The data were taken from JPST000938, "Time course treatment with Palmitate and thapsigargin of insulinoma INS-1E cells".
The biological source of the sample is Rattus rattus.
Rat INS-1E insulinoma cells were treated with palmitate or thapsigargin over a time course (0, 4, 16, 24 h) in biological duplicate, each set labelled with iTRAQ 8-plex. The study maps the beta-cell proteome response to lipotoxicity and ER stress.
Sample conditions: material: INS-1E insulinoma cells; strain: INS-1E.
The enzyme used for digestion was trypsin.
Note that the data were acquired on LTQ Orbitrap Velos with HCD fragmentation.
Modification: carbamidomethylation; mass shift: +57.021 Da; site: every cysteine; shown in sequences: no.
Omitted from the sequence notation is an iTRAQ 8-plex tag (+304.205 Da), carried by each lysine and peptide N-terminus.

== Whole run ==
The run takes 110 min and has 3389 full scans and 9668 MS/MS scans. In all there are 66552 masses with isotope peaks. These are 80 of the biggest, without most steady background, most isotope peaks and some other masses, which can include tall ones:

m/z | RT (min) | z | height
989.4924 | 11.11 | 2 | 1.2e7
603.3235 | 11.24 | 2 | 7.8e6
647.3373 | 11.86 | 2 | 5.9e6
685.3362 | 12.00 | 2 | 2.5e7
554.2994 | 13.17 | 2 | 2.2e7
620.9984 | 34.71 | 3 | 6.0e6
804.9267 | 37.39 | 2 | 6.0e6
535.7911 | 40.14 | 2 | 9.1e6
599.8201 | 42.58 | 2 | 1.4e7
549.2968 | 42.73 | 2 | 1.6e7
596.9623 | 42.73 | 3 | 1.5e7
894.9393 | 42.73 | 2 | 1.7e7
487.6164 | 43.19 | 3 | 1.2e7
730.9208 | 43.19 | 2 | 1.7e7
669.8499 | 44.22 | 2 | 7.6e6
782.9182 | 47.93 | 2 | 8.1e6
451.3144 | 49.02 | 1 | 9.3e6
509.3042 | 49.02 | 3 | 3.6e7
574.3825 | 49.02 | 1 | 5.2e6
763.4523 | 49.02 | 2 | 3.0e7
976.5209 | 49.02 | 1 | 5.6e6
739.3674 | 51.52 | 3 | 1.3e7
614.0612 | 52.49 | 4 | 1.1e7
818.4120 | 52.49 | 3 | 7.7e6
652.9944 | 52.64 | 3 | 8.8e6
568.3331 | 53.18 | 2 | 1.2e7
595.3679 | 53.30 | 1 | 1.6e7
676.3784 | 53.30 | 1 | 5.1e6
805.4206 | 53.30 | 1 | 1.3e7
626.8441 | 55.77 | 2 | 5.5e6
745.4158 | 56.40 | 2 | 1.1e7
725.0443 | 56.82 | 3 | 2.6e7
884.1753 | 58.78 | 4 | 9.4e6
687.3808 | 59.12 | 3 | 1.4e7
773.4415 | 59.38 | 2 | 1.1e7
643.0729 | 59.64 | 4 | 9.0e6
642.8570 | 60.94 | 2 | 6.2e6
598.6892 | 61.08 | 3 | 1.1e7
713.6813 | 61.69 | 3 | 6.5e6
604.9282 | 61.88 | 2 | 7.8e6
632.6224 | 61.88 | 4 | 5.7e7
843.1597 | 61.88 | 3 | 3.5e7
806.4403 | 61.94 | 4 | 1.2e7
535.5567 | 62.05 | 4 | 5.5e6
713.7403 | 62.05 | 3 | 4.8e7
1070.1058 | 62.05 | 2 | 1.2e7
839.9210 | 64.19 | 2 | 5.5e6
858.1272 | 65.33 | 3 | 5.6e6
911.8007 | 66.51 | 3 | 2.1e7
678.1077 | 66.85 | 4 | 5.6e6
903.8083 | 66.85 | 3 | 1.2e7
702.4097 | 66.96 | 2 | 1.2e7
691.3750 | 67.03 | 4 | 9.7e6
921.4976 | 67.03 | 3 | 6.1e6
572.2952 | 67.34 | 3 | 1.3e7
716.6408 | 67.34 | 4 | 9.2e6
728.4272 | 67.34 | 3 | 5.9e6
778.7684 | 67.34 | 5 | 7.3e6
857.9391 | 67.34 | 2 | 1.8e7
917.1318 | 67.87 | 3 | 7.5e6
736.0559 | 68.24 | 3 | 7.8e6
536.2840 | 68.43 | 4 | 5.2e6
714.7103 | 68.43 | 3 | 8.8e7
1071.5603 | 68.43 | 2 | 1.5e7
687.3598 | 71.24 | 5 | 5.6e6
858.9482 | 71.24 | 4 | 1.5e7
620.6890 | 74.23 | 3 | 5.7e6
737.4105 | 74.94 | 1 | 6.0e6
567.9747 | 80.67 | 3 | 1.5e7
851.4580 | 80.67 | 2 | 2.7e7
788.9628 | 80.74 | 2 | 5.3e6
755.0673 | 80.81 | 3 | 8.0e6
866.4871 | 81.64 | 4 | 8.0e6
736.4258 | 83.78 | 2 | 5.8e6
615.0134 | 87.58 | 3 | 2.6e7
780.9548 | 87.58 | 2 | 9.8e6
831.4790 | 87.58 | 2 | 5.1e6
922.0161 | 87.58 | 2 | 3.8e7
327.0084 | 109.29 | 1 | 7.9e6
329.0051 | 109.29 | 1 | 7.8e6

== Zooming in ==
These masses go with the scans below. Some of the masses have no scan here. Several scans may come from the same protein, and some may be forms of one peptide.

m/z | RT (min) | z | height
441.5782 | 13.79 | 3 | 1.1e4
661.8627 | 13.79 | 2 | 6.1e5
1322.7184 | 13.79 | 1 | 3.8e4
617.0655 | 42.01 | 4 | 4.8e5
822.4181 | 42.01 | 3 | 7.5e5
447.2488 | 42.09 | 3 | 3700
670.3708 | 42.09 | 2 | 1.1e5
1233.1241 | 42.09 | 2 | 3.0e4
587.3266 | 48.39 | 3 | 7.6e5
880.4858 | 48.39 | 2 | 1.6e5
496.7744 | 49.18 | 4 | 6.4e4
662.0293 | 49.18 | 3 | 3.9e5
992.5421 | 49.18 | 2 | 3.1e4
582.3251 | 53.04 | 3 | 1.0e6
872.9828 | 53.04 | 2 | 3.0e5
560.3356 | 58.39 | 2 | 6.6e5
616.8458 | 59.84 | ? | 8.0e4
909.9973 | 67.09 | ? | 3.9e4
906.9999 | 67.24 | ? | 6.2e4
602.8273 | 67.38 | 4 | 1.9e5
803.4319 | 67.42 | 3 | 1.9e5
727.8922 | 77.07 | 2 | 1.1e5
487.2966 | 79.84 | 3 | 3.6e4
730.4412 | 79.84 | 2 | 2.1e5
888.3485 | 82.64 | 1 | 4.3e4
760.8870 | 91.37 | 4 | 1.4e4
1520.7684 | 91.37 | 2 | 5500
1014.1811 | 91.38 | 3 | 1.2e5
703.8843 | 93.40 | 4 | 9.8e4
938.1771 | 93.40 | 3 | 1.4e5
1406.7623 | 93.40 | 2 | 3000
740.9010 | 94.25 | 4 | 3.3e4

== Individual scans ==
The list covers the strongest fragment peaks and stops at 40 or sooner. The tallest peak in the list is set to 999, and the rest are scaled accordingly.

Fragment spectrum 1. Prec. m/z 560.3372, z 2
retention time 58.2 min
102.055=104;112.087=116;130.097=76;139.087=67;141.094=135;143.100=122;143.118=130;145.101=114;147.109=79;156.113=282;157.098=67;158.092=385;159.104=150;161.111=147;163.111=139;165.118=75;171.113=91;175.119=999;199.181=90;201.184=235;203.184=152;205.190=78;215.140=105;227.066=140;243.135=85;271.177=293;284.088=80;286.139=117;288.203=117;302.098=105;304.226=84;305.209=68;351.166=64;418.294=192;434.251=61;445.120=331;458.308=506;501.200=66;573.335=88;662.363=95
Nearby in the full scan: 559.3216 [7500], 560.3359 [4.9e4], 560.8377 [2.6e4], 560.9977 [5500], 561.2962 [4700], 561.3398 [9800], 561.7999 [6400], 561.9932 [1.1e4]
Proposed peptide: EDIAVIR [low, 40%] / LEADVLR [very low, 20%] / LEADVIR [very low, 20%] / EEVGLIR [very low, 5%] / none of these [very low, 15%]
Peak identities for the first candidate:
102.055 → imm(E)
112.087 → imm(R-NH3)
158.092 → y1-NH3
175.119 → y1
271.177 → y2-NH3
288.203 → y2
305.209 → whole tag
434.251 → b1
458.308 → y4
662.363 → b3

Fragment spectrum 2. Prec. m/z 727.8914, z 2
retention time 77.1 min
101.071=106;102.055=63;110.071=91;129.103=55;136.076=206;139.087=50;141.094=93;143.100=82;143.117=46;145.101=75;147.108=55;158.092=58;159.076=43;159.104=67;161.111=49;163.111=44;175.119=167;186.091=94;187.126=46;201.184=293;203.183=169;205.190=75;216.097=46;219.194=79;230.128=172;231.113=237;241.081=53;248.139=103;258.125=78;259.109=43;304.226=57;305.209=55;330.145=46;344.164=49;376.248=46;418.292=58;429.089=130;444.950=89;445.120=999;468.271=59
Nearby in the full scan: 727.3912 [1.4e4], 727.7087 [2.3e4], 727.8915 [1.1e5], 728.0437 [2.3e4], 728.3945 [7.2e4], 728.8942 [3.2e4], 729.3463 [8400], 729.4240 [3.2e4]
Proposed peptide: unknown

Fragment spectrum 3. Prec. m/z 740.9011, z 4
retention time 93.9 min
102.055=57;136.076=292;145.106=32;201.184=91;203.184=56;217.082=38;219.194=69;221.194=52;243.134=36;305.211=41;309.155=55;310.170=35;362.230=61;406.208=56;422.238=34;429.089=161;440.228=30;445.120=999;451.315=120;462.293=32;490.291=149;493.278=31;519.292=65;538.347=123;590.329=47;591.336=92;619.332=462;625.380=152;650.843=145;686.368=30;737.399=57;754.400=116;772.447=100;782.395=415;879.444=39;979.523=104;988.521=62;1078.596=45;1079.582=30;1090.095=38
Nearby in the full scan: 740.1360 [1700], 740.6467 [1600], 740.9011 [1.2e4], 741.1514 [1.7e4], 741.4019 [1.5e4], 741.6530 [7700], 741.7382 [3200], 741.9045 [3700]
Proposed peptide: GQEYPPPNLAFLEVLSEFSSK [high, 99%]
Source protein: a variant or close relative of Cohesin subunit SA (Stag2, A0A0G2K4D9, Rattus norvegicus)
Peak identities:
102.055 → imm(E)
136.076 → imm(Y)
217.082 → internal SE
243.134 → internal LE
305.211 → whole tag
309.155 → internal PPN
362.230 → b1
406.208 → internal PPPN
422.238 → internal PPNL
451.315 → y1
462.293 → a2
490.291 → b2
493.278 → internal PPNLA
519.292 → internal PPPNL
538.347 → y2
590.329 → internal PPPNLA
591.336 → a3
619.332 → b3
625.380 → y3
754.400 → a4
772.447 → y4
782.395 → b4
879.444 → b5
988.521 → y6
1090.095 → y17++

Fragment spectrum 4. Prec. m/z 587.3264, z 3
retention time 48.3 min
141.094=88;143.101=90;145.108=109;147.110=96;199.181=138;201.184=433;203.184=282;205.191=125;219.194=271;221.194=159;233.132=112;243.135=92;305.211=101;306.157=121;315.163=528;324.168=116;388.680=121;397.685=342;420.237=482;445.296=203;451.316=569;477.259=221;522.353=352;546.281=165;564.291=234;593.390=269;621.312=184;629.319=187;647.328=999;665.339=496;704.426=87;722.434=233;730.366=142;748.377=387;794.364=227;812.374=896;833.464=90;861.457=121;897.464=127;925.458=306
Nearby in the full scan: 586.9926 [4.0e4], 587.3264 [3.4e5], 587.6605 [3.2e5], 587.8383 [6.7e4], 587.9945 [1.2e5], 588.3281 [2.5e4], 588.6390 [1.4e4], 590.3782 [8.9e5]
Proposed peptide: DGSTM[Oxidation]LIEAAK [high, 99%]
Source protein: K Homology domain-containing protein (Ankhd1, A0ABK0LAD1, Rattus norvegicus)
Peak identities:
243.135 → internal IE
305.211 → whole tag
420.237 → b1
451.316 → y1
477.259 → b2
522.353 → y2
546.281 → b3-H2O
564.291 → b3
593.390 → y3
647.328 → b4-H2O
665.339 → b4
704.426 → y4-H2O
722.434 → y4
748.377 → b5-CH4SO
794.364 → b5-H2O
812.374 → b5
861.457 → b6-CH4SO
897.464 → a6
925.458 → b6

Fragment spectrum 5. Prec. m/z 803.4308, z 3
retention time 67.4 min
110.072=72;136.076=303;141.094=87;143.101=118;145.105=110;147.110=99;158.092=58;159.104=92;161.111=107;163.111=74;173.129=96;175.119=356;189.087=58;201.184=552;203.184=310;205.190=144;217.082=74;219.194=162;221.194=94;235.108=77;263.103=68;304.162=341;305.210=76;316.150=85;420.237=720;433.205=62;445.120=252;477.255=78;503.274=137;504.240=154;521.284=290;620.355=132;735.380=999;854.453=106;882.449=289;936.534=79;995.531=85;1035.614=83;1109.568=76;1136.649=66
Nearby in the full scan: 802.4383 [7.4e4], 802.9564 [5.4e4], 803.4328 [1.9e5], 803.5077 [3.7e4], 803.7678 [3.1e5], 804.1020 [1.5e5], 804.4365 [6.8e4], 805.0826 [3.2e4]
Proposed peptide: DTVDFLNYTVKAEER [high, 99%]
Source protein: Epidermal growth factor receptor kinase substrate 8 (Eps8, F1M3L7, Rattus norvegicus)
Peak identities:
136.076 → imm(Y)
158.092 → y1-NH3
175.119 → y1
235.108 → internal DF-CO
263.103 → internal DF
304.162 → y2
305.210 → whole tag
316.150 → internal TVD
420.237 → b1
433.205 → y3
503.274 → b2-H2O
504.240 → y4
521.284 → b2
620.355 → b3
735.380 → b4
854.453 → a5
882.449 → b5
936.534 → y5
995.531 → b6
1035.614 → y6
1109.568 → b7
1136.649 → y7

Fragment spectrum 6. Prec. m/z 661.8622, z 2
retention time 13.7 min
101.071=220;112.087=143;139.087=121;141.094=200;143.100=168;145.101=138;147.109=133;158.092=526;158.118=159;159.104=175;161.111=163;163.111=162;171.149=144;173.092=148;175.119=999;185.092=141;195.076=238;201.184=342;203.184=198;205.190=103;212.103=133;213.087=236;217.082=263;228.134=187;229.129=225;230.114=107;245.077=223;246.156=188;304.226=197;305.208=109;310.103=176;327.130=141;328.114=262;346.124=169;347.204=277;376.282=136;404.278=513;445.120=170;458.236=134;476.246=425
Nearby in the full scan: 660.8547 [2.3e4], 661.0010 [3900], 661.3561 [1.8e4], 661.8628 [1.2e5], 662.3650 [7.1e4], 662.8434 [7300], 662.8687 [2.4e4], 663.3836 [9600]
Proposed peptide: VVQTDETAR [high, 99%]
Source protein: Ubiquitin-like modifier activating enzyme 6 (Uba6, A0ABK0LTY5, Rattus norvegicus)
Peak identities:
101.071 → imm(Q)
112.087 → imm(R-NH3)
158.092 → y1-NH3
175.119 → y1
229.129 → y2-NH3
230.114 → y4-NH3++
246.156 → y2
305.208 → whole tag
328.114 → internal TDE-H2O
346.124 → internal TDE
347.204 → y3
376.282 → a1
404.278 → b1
458.236 → y4-H2O
476.246 → y4

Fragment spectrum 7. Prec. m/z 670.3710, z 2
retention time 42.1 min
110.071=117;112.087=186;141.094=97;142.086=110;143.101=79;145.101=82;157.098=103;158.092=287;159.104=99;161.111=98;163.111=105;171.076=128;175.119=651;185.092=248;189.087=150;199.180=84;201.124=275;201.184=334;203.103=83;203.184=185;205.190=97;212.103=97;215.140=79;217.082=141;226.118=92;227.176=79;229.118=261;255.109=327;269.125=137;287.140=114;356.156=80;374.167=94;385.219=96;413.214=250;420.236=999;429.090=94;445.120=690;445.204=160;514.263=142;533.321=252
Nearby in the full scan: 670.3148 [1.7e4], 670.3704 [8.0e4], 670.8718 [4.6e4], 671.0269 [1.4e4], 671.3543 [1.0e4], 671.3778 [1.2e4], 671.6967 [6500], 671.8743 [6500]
Proposed peptide: DLLTTTSER [fairly high, 90%]
Source protein: Senataxin (Setx, A0A8I5ZYQ6, Rattus norvegicus)
Peak identities:
112.087 → imm(R-NH3)
158.092 → y1-NH3
175.119 → y1
287.140 → y2-NH3
374.167 → y3-NH3
420.236 → b1
533.321 → b2

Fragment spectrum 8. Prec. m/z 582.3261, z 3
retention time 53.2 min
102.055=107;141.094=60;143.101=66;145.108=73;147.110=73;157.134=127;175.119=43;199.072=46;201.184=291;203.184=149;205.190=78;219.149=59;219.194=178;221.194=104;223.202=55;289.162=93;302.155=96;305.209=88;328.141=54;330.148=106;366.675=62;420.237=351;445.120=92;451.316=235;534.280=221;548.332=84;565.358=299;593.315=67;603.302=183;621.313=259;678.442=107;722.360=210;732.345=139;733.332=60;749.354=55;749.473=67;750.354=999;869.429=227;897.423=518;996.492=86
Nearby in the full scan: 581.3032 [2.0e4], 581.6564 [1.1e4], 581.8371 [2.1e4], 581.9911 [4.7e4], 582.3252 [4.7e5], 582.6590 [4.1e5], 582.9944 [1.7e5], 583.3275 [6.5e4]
Proposed peptide: DNSEFVALNK [high, 99%]
Source protein: Polynucleotide 5'-hydroxyl-kinase NOL9 (Nol9, A0A8I5YBW7, Rattus norvegicus)
Peak identities:
102.055 → imm(E)
305.209 → whole tag
420.237 → b1
451.316 → y1
534.280 → b2
548.332 → y2-NH3
565.358 → y2
593.315 → a3
603.302 → b3-H2O
621.313 → b3
678.442 → y3
722.360 → a4
732.345 → b4-H2O
733.332 → b4-NH3
749.473 → y4
750.354 → b4
869.429 → a5
897.423 → b5
996.492 → b6

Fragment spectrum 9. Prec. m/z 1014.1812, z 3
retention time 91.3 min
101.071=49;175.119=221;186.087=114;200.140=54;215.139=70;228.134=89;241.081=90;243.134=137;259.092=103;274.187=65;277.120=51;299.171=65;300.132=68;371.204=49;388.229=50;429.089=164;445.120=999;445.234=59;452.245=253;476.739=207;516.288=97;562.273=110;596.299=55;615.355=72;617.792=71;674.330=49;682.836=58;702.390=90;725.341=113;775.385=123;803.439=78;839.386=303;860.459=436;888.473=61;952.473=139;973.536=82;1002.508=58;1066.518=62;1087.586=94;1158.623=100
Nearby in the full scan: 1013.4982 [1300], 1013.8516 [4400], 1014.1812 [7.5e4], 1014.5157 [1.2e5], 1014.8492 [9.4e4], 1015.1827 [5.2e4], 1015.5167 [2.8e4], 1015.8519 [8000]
Proposed peptide: M[Oxidation]GSENLNGQLEEFLANIGTSVQNVR [high, 99%]
Source protein: Adaptor protein, phosphotyrosine interacting with PH domain and leucine zipper 1 (Appl1, A0ABK0M7T7, Rattus norvegicus)
Peak identities:
101.071 → imm(Q)
175.119 → y1
186.087 → internal GQ
200.140 → internal NL-CO
215.139 → internal LE-CO
228.134 → internal NL
241.081 → internal EE-H2O
243.134 → internal LE
259.092 → internal EE
274.187 → y2
277.120 → internal EF
299.171 → internal GQL
300.132 → internal NGQ
371.204 → y3-NH3
388.229 → y3
452.245 → b1
516.288 → y4
596.299 → b3
615.355 → y5
702.390 → y6
725.341 → b4
775.385 → b5-CH4SO
803.439 → y7
839.386 → b5
860.459 → y8
888.473 → b6-CH4SO
952.473 → b6
973.536 → y9
1002.508 → b7-CH4SO
1066.518 → b7
1087.586 → y10
1158.623 → y11

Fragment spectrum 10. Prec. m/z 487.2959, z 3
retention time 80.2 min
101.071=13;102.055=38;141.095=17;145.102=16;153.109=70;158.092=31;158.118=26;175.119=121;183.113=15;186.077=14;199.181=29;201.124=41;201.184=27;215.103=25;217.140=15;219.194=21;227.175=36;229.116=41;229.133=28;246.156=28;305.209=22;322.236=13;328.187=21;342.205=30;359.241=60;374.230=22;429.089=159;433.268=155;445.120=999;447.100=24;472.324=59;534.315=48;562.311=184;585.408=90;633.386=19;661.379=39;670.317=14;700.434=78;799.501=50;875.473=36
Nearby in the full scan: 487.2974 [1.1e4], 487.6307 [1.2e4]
Proposed peptide: QEVVDLLLAR [high, 99%]
Source protein: K Homology domain-containing protein (Ankhd1, A0ABK0LAD1, Rattus norvegicus)
Peak identities:
101.071 → imm(Q)
102.055 → imm(E)
158.092 → y1-NH3
175.119 → y1
229.133 → y2-NH3
246.156 → y2
305.209 → whole tag
328.187 → internal EVV
342.205 → internal DLL
359.241 → y3
433.268 → b1
472.324 → y4
534.315 → a2
562.311 → b2
585.408 → y5
633.386 → a3
661.379 → b3
700.434 → y6
799.501 → y7
875.473 → b5

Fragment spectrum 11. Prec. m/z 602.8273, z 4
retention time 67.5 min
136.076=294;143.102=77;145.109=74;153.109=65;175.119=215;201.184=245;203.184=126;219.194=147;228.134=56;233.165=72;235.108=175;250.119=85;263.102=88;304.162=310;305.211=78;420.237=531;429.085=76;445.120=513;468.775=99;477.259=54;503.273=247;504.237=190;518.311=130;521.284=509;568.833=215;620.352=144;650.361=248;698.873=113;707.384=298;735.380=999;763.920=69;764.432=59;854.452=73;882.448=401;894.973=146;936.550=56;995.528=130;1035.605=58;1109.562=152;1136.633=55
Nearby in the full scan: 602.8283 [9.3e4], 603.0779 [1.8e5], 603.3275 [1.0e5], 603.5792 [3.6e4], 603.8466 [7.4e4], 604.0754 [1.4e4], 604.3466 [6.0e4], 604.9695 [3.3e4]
Same neutral mass as scan 5, in a different charge state and at about the same time. Shared peaks include scan 5's b6, b7, y1, y2, y4, y5, y6 and y7.
Proposed peptide: DTVDFLNYTVKAEER [high, 99%]
Source protein: Epidermal growth factor receptor kinase substrate 8 (Eps8, F1M3L7, Rattus norvegicus)
Peak identities:
136.076 → imm(Y)
175.119 → y1
228.134 → internal LN
235.108 → internal DF-CO
263.102 → internal DF
304.162 → y2
305.211 → whole tag
420.237 → b1
468.775 → y5++
503.273 → b2-H2O
504.237 → y4
518.311 → y6++
521.284 → b2
568.833 → y7++
620.352 → b3
650.361 → y8++
698.873 → y9-NH3++
707.384 → y9++
735.380 → b4
763.920 → y10++
764.432 → y10++ M+1
854.452 → a5
882.448 → b5
894.973 → y12++
936.550 → y5
995.528 → b6
1035.605 → y6
1109.562 → b7
1136.633 → y7

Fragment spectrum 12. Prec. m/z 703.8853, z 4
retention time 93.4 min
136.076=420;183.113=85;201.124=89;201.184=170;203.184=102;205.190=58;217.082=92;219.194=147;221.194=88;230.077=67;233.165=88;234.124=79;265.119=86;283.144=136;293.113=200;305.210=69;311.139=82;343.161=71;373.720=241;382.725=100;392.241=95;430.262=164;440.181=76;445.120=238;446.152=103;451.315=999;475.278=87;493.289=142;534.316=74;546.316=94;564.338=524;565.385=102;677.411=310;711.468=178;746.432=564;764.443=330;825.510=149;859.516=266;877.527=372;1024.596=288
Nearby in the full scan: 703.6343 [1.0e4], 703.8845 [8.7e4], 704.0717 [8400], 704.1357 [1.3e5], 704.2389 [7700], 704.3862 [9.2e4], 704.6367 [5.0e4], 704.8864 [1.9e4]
Proposed peptide: STAISLFYELSENDLNFIK [high, 99%]
Source protein: Elongation factor 2 (Eef2, P05197, Rattus norvegicus)
Peak identities:
136.076 → imm(Y)
183.113 → internal IS-H2O
201.124 → internal IS
217.082 → internal SE
230.077 → internal ND
265.119 → internal YE-CO
283.144 → internal FY-CO
293.113 → internal YE
305.210 → whole tag
311.139 → internal FY
343.161 → internal NDL
392.241 → b1
440.181 → internal FYE
446.152 → internal SEND
451.315 → y1
475.278 → b2-H2O
493.289 → b2
546.316 → b3-H2O
677.411 → b4
711.468 → y3
746.432 → b5-H2O
764.443 → b5
825.510 → y4
859.516 → b6-H2O
877.527 → b6
1024.596 → b7

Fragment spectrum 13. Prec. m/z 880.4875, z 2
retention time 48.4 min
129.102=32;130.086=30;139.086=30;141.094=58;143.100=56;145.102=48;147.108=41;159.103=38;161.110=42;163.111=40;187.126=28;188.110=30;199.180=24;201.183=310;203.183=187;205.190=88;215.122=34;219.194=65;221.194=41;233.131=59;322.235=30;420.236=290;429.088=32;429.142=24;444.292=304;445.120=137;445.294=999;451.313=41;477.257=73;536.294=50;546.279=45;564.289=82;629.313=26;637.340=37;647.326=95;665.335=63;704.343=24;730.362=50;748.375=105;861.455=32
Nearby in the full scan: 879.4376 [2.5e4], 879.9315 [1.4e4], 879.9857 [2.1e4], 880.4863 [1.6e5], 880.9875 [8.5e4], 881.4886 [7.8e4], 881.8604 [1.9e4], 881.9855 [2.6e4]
Same neutral mass as scan 4, at another charge and at about the same time. Recurring here: scan 4's b1, b2, b3, b4 and y1.
Proposed peptide: DGSTM[Oxidation]LIEAAK [high, 99%]
Source protein: K Homology domain-containing protein (Ankhd1, A0ABK0LAD1, Rattus norvegicus)
Peak identities:
420.236 → b1
451.313 → y1
477.257 → b2
536.294 → a3
546.279 → b3-H2O
564.289 → b3
637.340 → a4
647.326 → b4-H2O
665.335 → b4
748.375 → b5-CH4SO
861.455 → b6-CH4SO

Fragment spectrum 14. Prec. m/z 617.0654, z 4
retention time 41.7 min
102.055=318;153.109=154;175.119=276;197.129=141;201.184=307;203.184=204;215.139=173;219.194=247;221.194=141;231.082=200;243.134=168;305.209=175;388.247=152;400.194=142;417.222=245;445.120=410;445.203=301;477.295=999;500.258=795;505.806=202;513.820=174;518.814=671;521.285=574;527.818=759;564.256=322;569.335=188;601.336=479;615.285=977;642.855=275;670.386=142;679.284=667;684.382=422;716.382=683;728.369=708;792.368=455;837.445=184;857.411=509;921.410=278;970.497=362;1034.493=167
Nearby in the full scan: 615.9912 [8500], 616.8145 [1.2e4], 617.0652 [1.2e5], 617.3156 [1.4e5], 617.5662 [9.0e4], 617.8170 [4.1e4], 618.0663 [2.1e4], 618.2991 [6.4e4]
Proposed peptide: TDKTM[Oxidation]TELEIDM[Oxidation]NQR [high, 99%]
Source protein: Ubiquitin carboxyl-terminal hydrolase (Usp5, A6ILL7, Rattus norvegicus)
Peak identities:
102.055 → imm(E)
175.119 → y1
215.139 → internal EL-CO
243.134 → internal EL
305.209 → whole tag
400.194 → y3-NH3
417.222 → y3
477.295 → b3++
500.258 → y4-CH4SO
518.814 → b4-H2O++
521.285 → b2
527.818 → b4++
564.256 → y4
601.336 → b5++
615.285 → y5-CH4SO
642.855 → b6-H2O++
679.284 → y5
716.382 → b7++
728.369 → y6-CH4SO
792.368 → y6
837.445 → b9++
857.411 → y7-CH4SO
921.410 → y7
970.497 → y8-CH4SO
1034.493 → y8

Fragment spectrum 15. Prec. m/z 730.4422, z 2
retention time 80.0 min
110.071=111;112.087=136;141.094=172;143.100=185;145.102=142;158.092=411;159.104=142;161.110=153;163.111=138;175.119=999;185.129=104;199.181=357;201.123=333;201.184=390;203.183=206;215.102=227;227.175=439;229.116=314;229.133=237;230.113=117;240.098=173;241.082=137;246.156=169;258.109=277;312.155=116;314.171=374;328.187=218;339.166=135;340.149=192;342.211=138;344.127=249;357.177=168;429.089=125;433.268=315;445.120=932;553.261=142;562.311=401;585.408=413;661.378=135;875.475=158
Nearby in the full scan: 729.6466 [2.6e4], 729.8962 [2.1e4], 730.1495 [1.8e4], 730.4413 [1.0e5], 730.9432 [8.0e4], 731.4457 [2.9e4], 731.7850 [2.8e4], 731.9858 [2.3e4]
Same neutral mass as scan 10, at another charge and at about the same time. Recurring here: that scan's b1, b2, b3, b5, y1, y2 and y5.
Proposed peptide: QEVVDLLLAR [high, 99%]
Source protein: K Homology domain-containing protein (Ankhd1, A0ABK0LAD1, Rattus norvegicus)
Peak identities:
112.087 → imm(R-NH3)
158.092 → y1-NH3
175.119 → y1
229.133 → y2-NH3
246.156 → y2
314.171 → internal VVD
328.187 → internal EVV
342.211 → y3-NH3
433.268 → b1
562.311 → b2
585.408 → y5
661.378 → b3
875.475 → b5

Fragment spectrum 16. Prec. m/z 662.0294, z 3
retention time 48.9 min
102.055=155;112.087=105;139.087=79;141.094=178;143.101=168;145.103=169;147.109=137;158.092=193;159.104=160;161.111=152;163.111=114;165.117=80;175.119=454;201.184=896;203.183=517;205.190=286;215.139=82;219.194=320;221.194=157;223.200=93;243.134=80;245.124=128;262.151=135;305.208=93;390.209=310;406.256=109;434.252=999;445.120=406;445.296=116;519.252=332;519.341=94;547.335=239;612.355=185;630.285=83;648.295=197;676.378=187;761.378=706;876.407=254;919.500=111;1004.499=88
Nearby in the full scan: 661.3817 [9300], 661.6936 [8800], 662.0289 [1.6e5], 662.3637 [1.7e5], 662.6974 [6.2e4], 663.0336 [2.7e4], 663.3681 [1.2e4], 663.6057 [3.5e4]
Proposed peptide: EIEKDLEEQSR [high, 99%]
Source protein: Adaptor protein, phosphotyrosine interacting with PH domain and leucine zipper 1 (Appl1, A0ABK0M7T7, Rattus norvegicus)
Peak identities:
102.055 → imm(E)
112.087 → imm(R-NH3)
158.092 → y1-NH3
175.119 → y1
215.139 → internal IE-CO
243.134 → internal IE
245.124 → y2-NH3
262.151 → y2
305.208 → whole tag
390.209 → y3
406.256 → a1
434.252 → b1
519.252 → y4
519.341 → a2
547.335 → b2
612.355 → b5++
630.285 → y5-H2O
648.295 → y5
676.378 → b3
761.378 → y6
876.407 → y7

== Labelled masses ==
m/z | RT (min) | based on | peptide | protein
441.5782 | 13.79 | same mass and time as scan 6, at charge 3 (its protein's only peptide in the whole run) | VVQTDETAR | Uba6 (rests on one peptide)
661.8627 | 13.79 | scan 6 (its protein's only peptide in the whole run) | VVQTDETAR | Uba6 (rests on one peptide)
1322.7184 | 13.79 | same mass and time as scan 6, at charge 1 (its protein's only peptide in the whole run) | VVQTDETAR | Uba6 (rests on one peptide)
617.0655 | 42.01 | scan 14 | TDKTM[Oxidation]TELEIDM[Oxidation]NQR | Usp5
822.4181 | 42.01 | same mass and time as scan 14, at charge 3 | TDKTM[Oxidation]TELEIDM[Oxidation]NQR | Usp5
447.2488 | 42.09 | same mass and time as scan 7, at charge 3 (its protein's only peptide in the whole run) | DLLTTTSER | Setx (rests on one peptide)
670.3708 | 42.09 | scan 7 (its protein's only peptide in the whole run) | DLLTTTSER | Setx (rests on one peptide)
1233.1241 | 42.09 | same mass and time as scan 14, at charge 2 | TDKTM[Oxidation]TELEIDM[Oxidation]NQR | Usp5
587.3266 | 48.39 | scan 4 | DGSTM[Oxidation]LIEAAK | Ankhd1
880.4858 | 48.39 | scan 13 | DGSTM[Oxidation]LIEAAK | Ankhd1
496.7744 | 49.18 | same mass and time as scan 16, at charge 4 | EIEKDLEEQSR | Appl1
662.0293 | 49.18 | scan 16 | EIEKDLEEQSR | Appl1
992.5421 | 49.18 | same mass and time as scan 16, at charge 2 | EIEKDLEEQSR | Appl1
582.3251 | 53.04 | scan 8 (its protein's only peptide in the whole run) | DNSEFVALNK | Nol9 (rests on one peptide)
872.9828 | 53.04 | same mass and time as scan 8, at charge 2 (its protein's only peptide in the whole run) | DNSEFVALNK | Nol9 (rests on one peptide)
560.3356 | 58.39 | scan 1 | EDIAVIR (only a guess) | -
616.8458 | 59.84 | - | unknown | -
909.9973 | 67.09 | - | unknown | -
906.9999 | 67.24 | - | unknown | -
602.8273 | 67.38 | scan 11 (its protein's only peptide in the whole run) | DTVDFLNYTVKAEER | Eps8 (rests on one peptide)
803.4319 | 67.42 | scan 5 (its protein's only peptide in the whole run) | DTVDFLNYTVKAEER | Eps8 (rests on one peptide)
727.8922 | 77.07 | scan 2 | unknown | -
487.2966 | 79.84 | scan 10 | QEVVDLLLAR | Ankhd1
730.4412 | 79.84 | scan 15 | QEVVDLLLAR | Ankhd1
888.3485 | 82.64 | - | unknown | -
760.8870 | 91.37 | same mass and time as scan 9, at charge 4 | M[Oxidation]GSENLNGQLEEFLANIGTSVQNVR | Appl1
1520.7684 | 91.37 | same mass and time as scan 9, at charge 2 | M[Oxidation]GSENLNGQLEEFLANIGTSVQNVR | Appl1
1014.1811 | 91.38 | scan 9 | M[Oxidation]GSENLNGQLEEFLANIGTSVQNVR | Appl1
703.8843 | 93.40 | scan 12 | STAISLFYELSENDLNFIK | Eef2
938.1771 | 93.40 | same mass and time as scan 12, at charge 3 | STAISLFYELSENDLNFIK | Eef2
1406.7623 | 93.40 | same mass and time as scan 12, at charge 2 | STAISLFYELSENDLNFIK | Eef2
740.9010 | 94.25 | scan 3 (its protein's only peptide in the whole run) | GQEYPPPNLAFLEVLSEFSSK | a variant or close relative of Stag2 (rests on one peptide)

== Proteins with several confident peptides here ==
- Scans 4, 10, 13 and 15: 2 peptides of K Homology domain-containing protein (Ankhd1, A0ABK0LAD1, Rattus norvegicus). These scans cover residues 660-670 and 1127-1136 of its 2540 residues.
- Scans 9 and 16: 2 peptides of Adaptor protein, phosphotyrosine interacting with PH domain and leucine zipper 1 (Appl1, A0ABK0M7T7, Rattus norvegicus). These scans cover residues 213-237 and 670-680 of its 720 residues.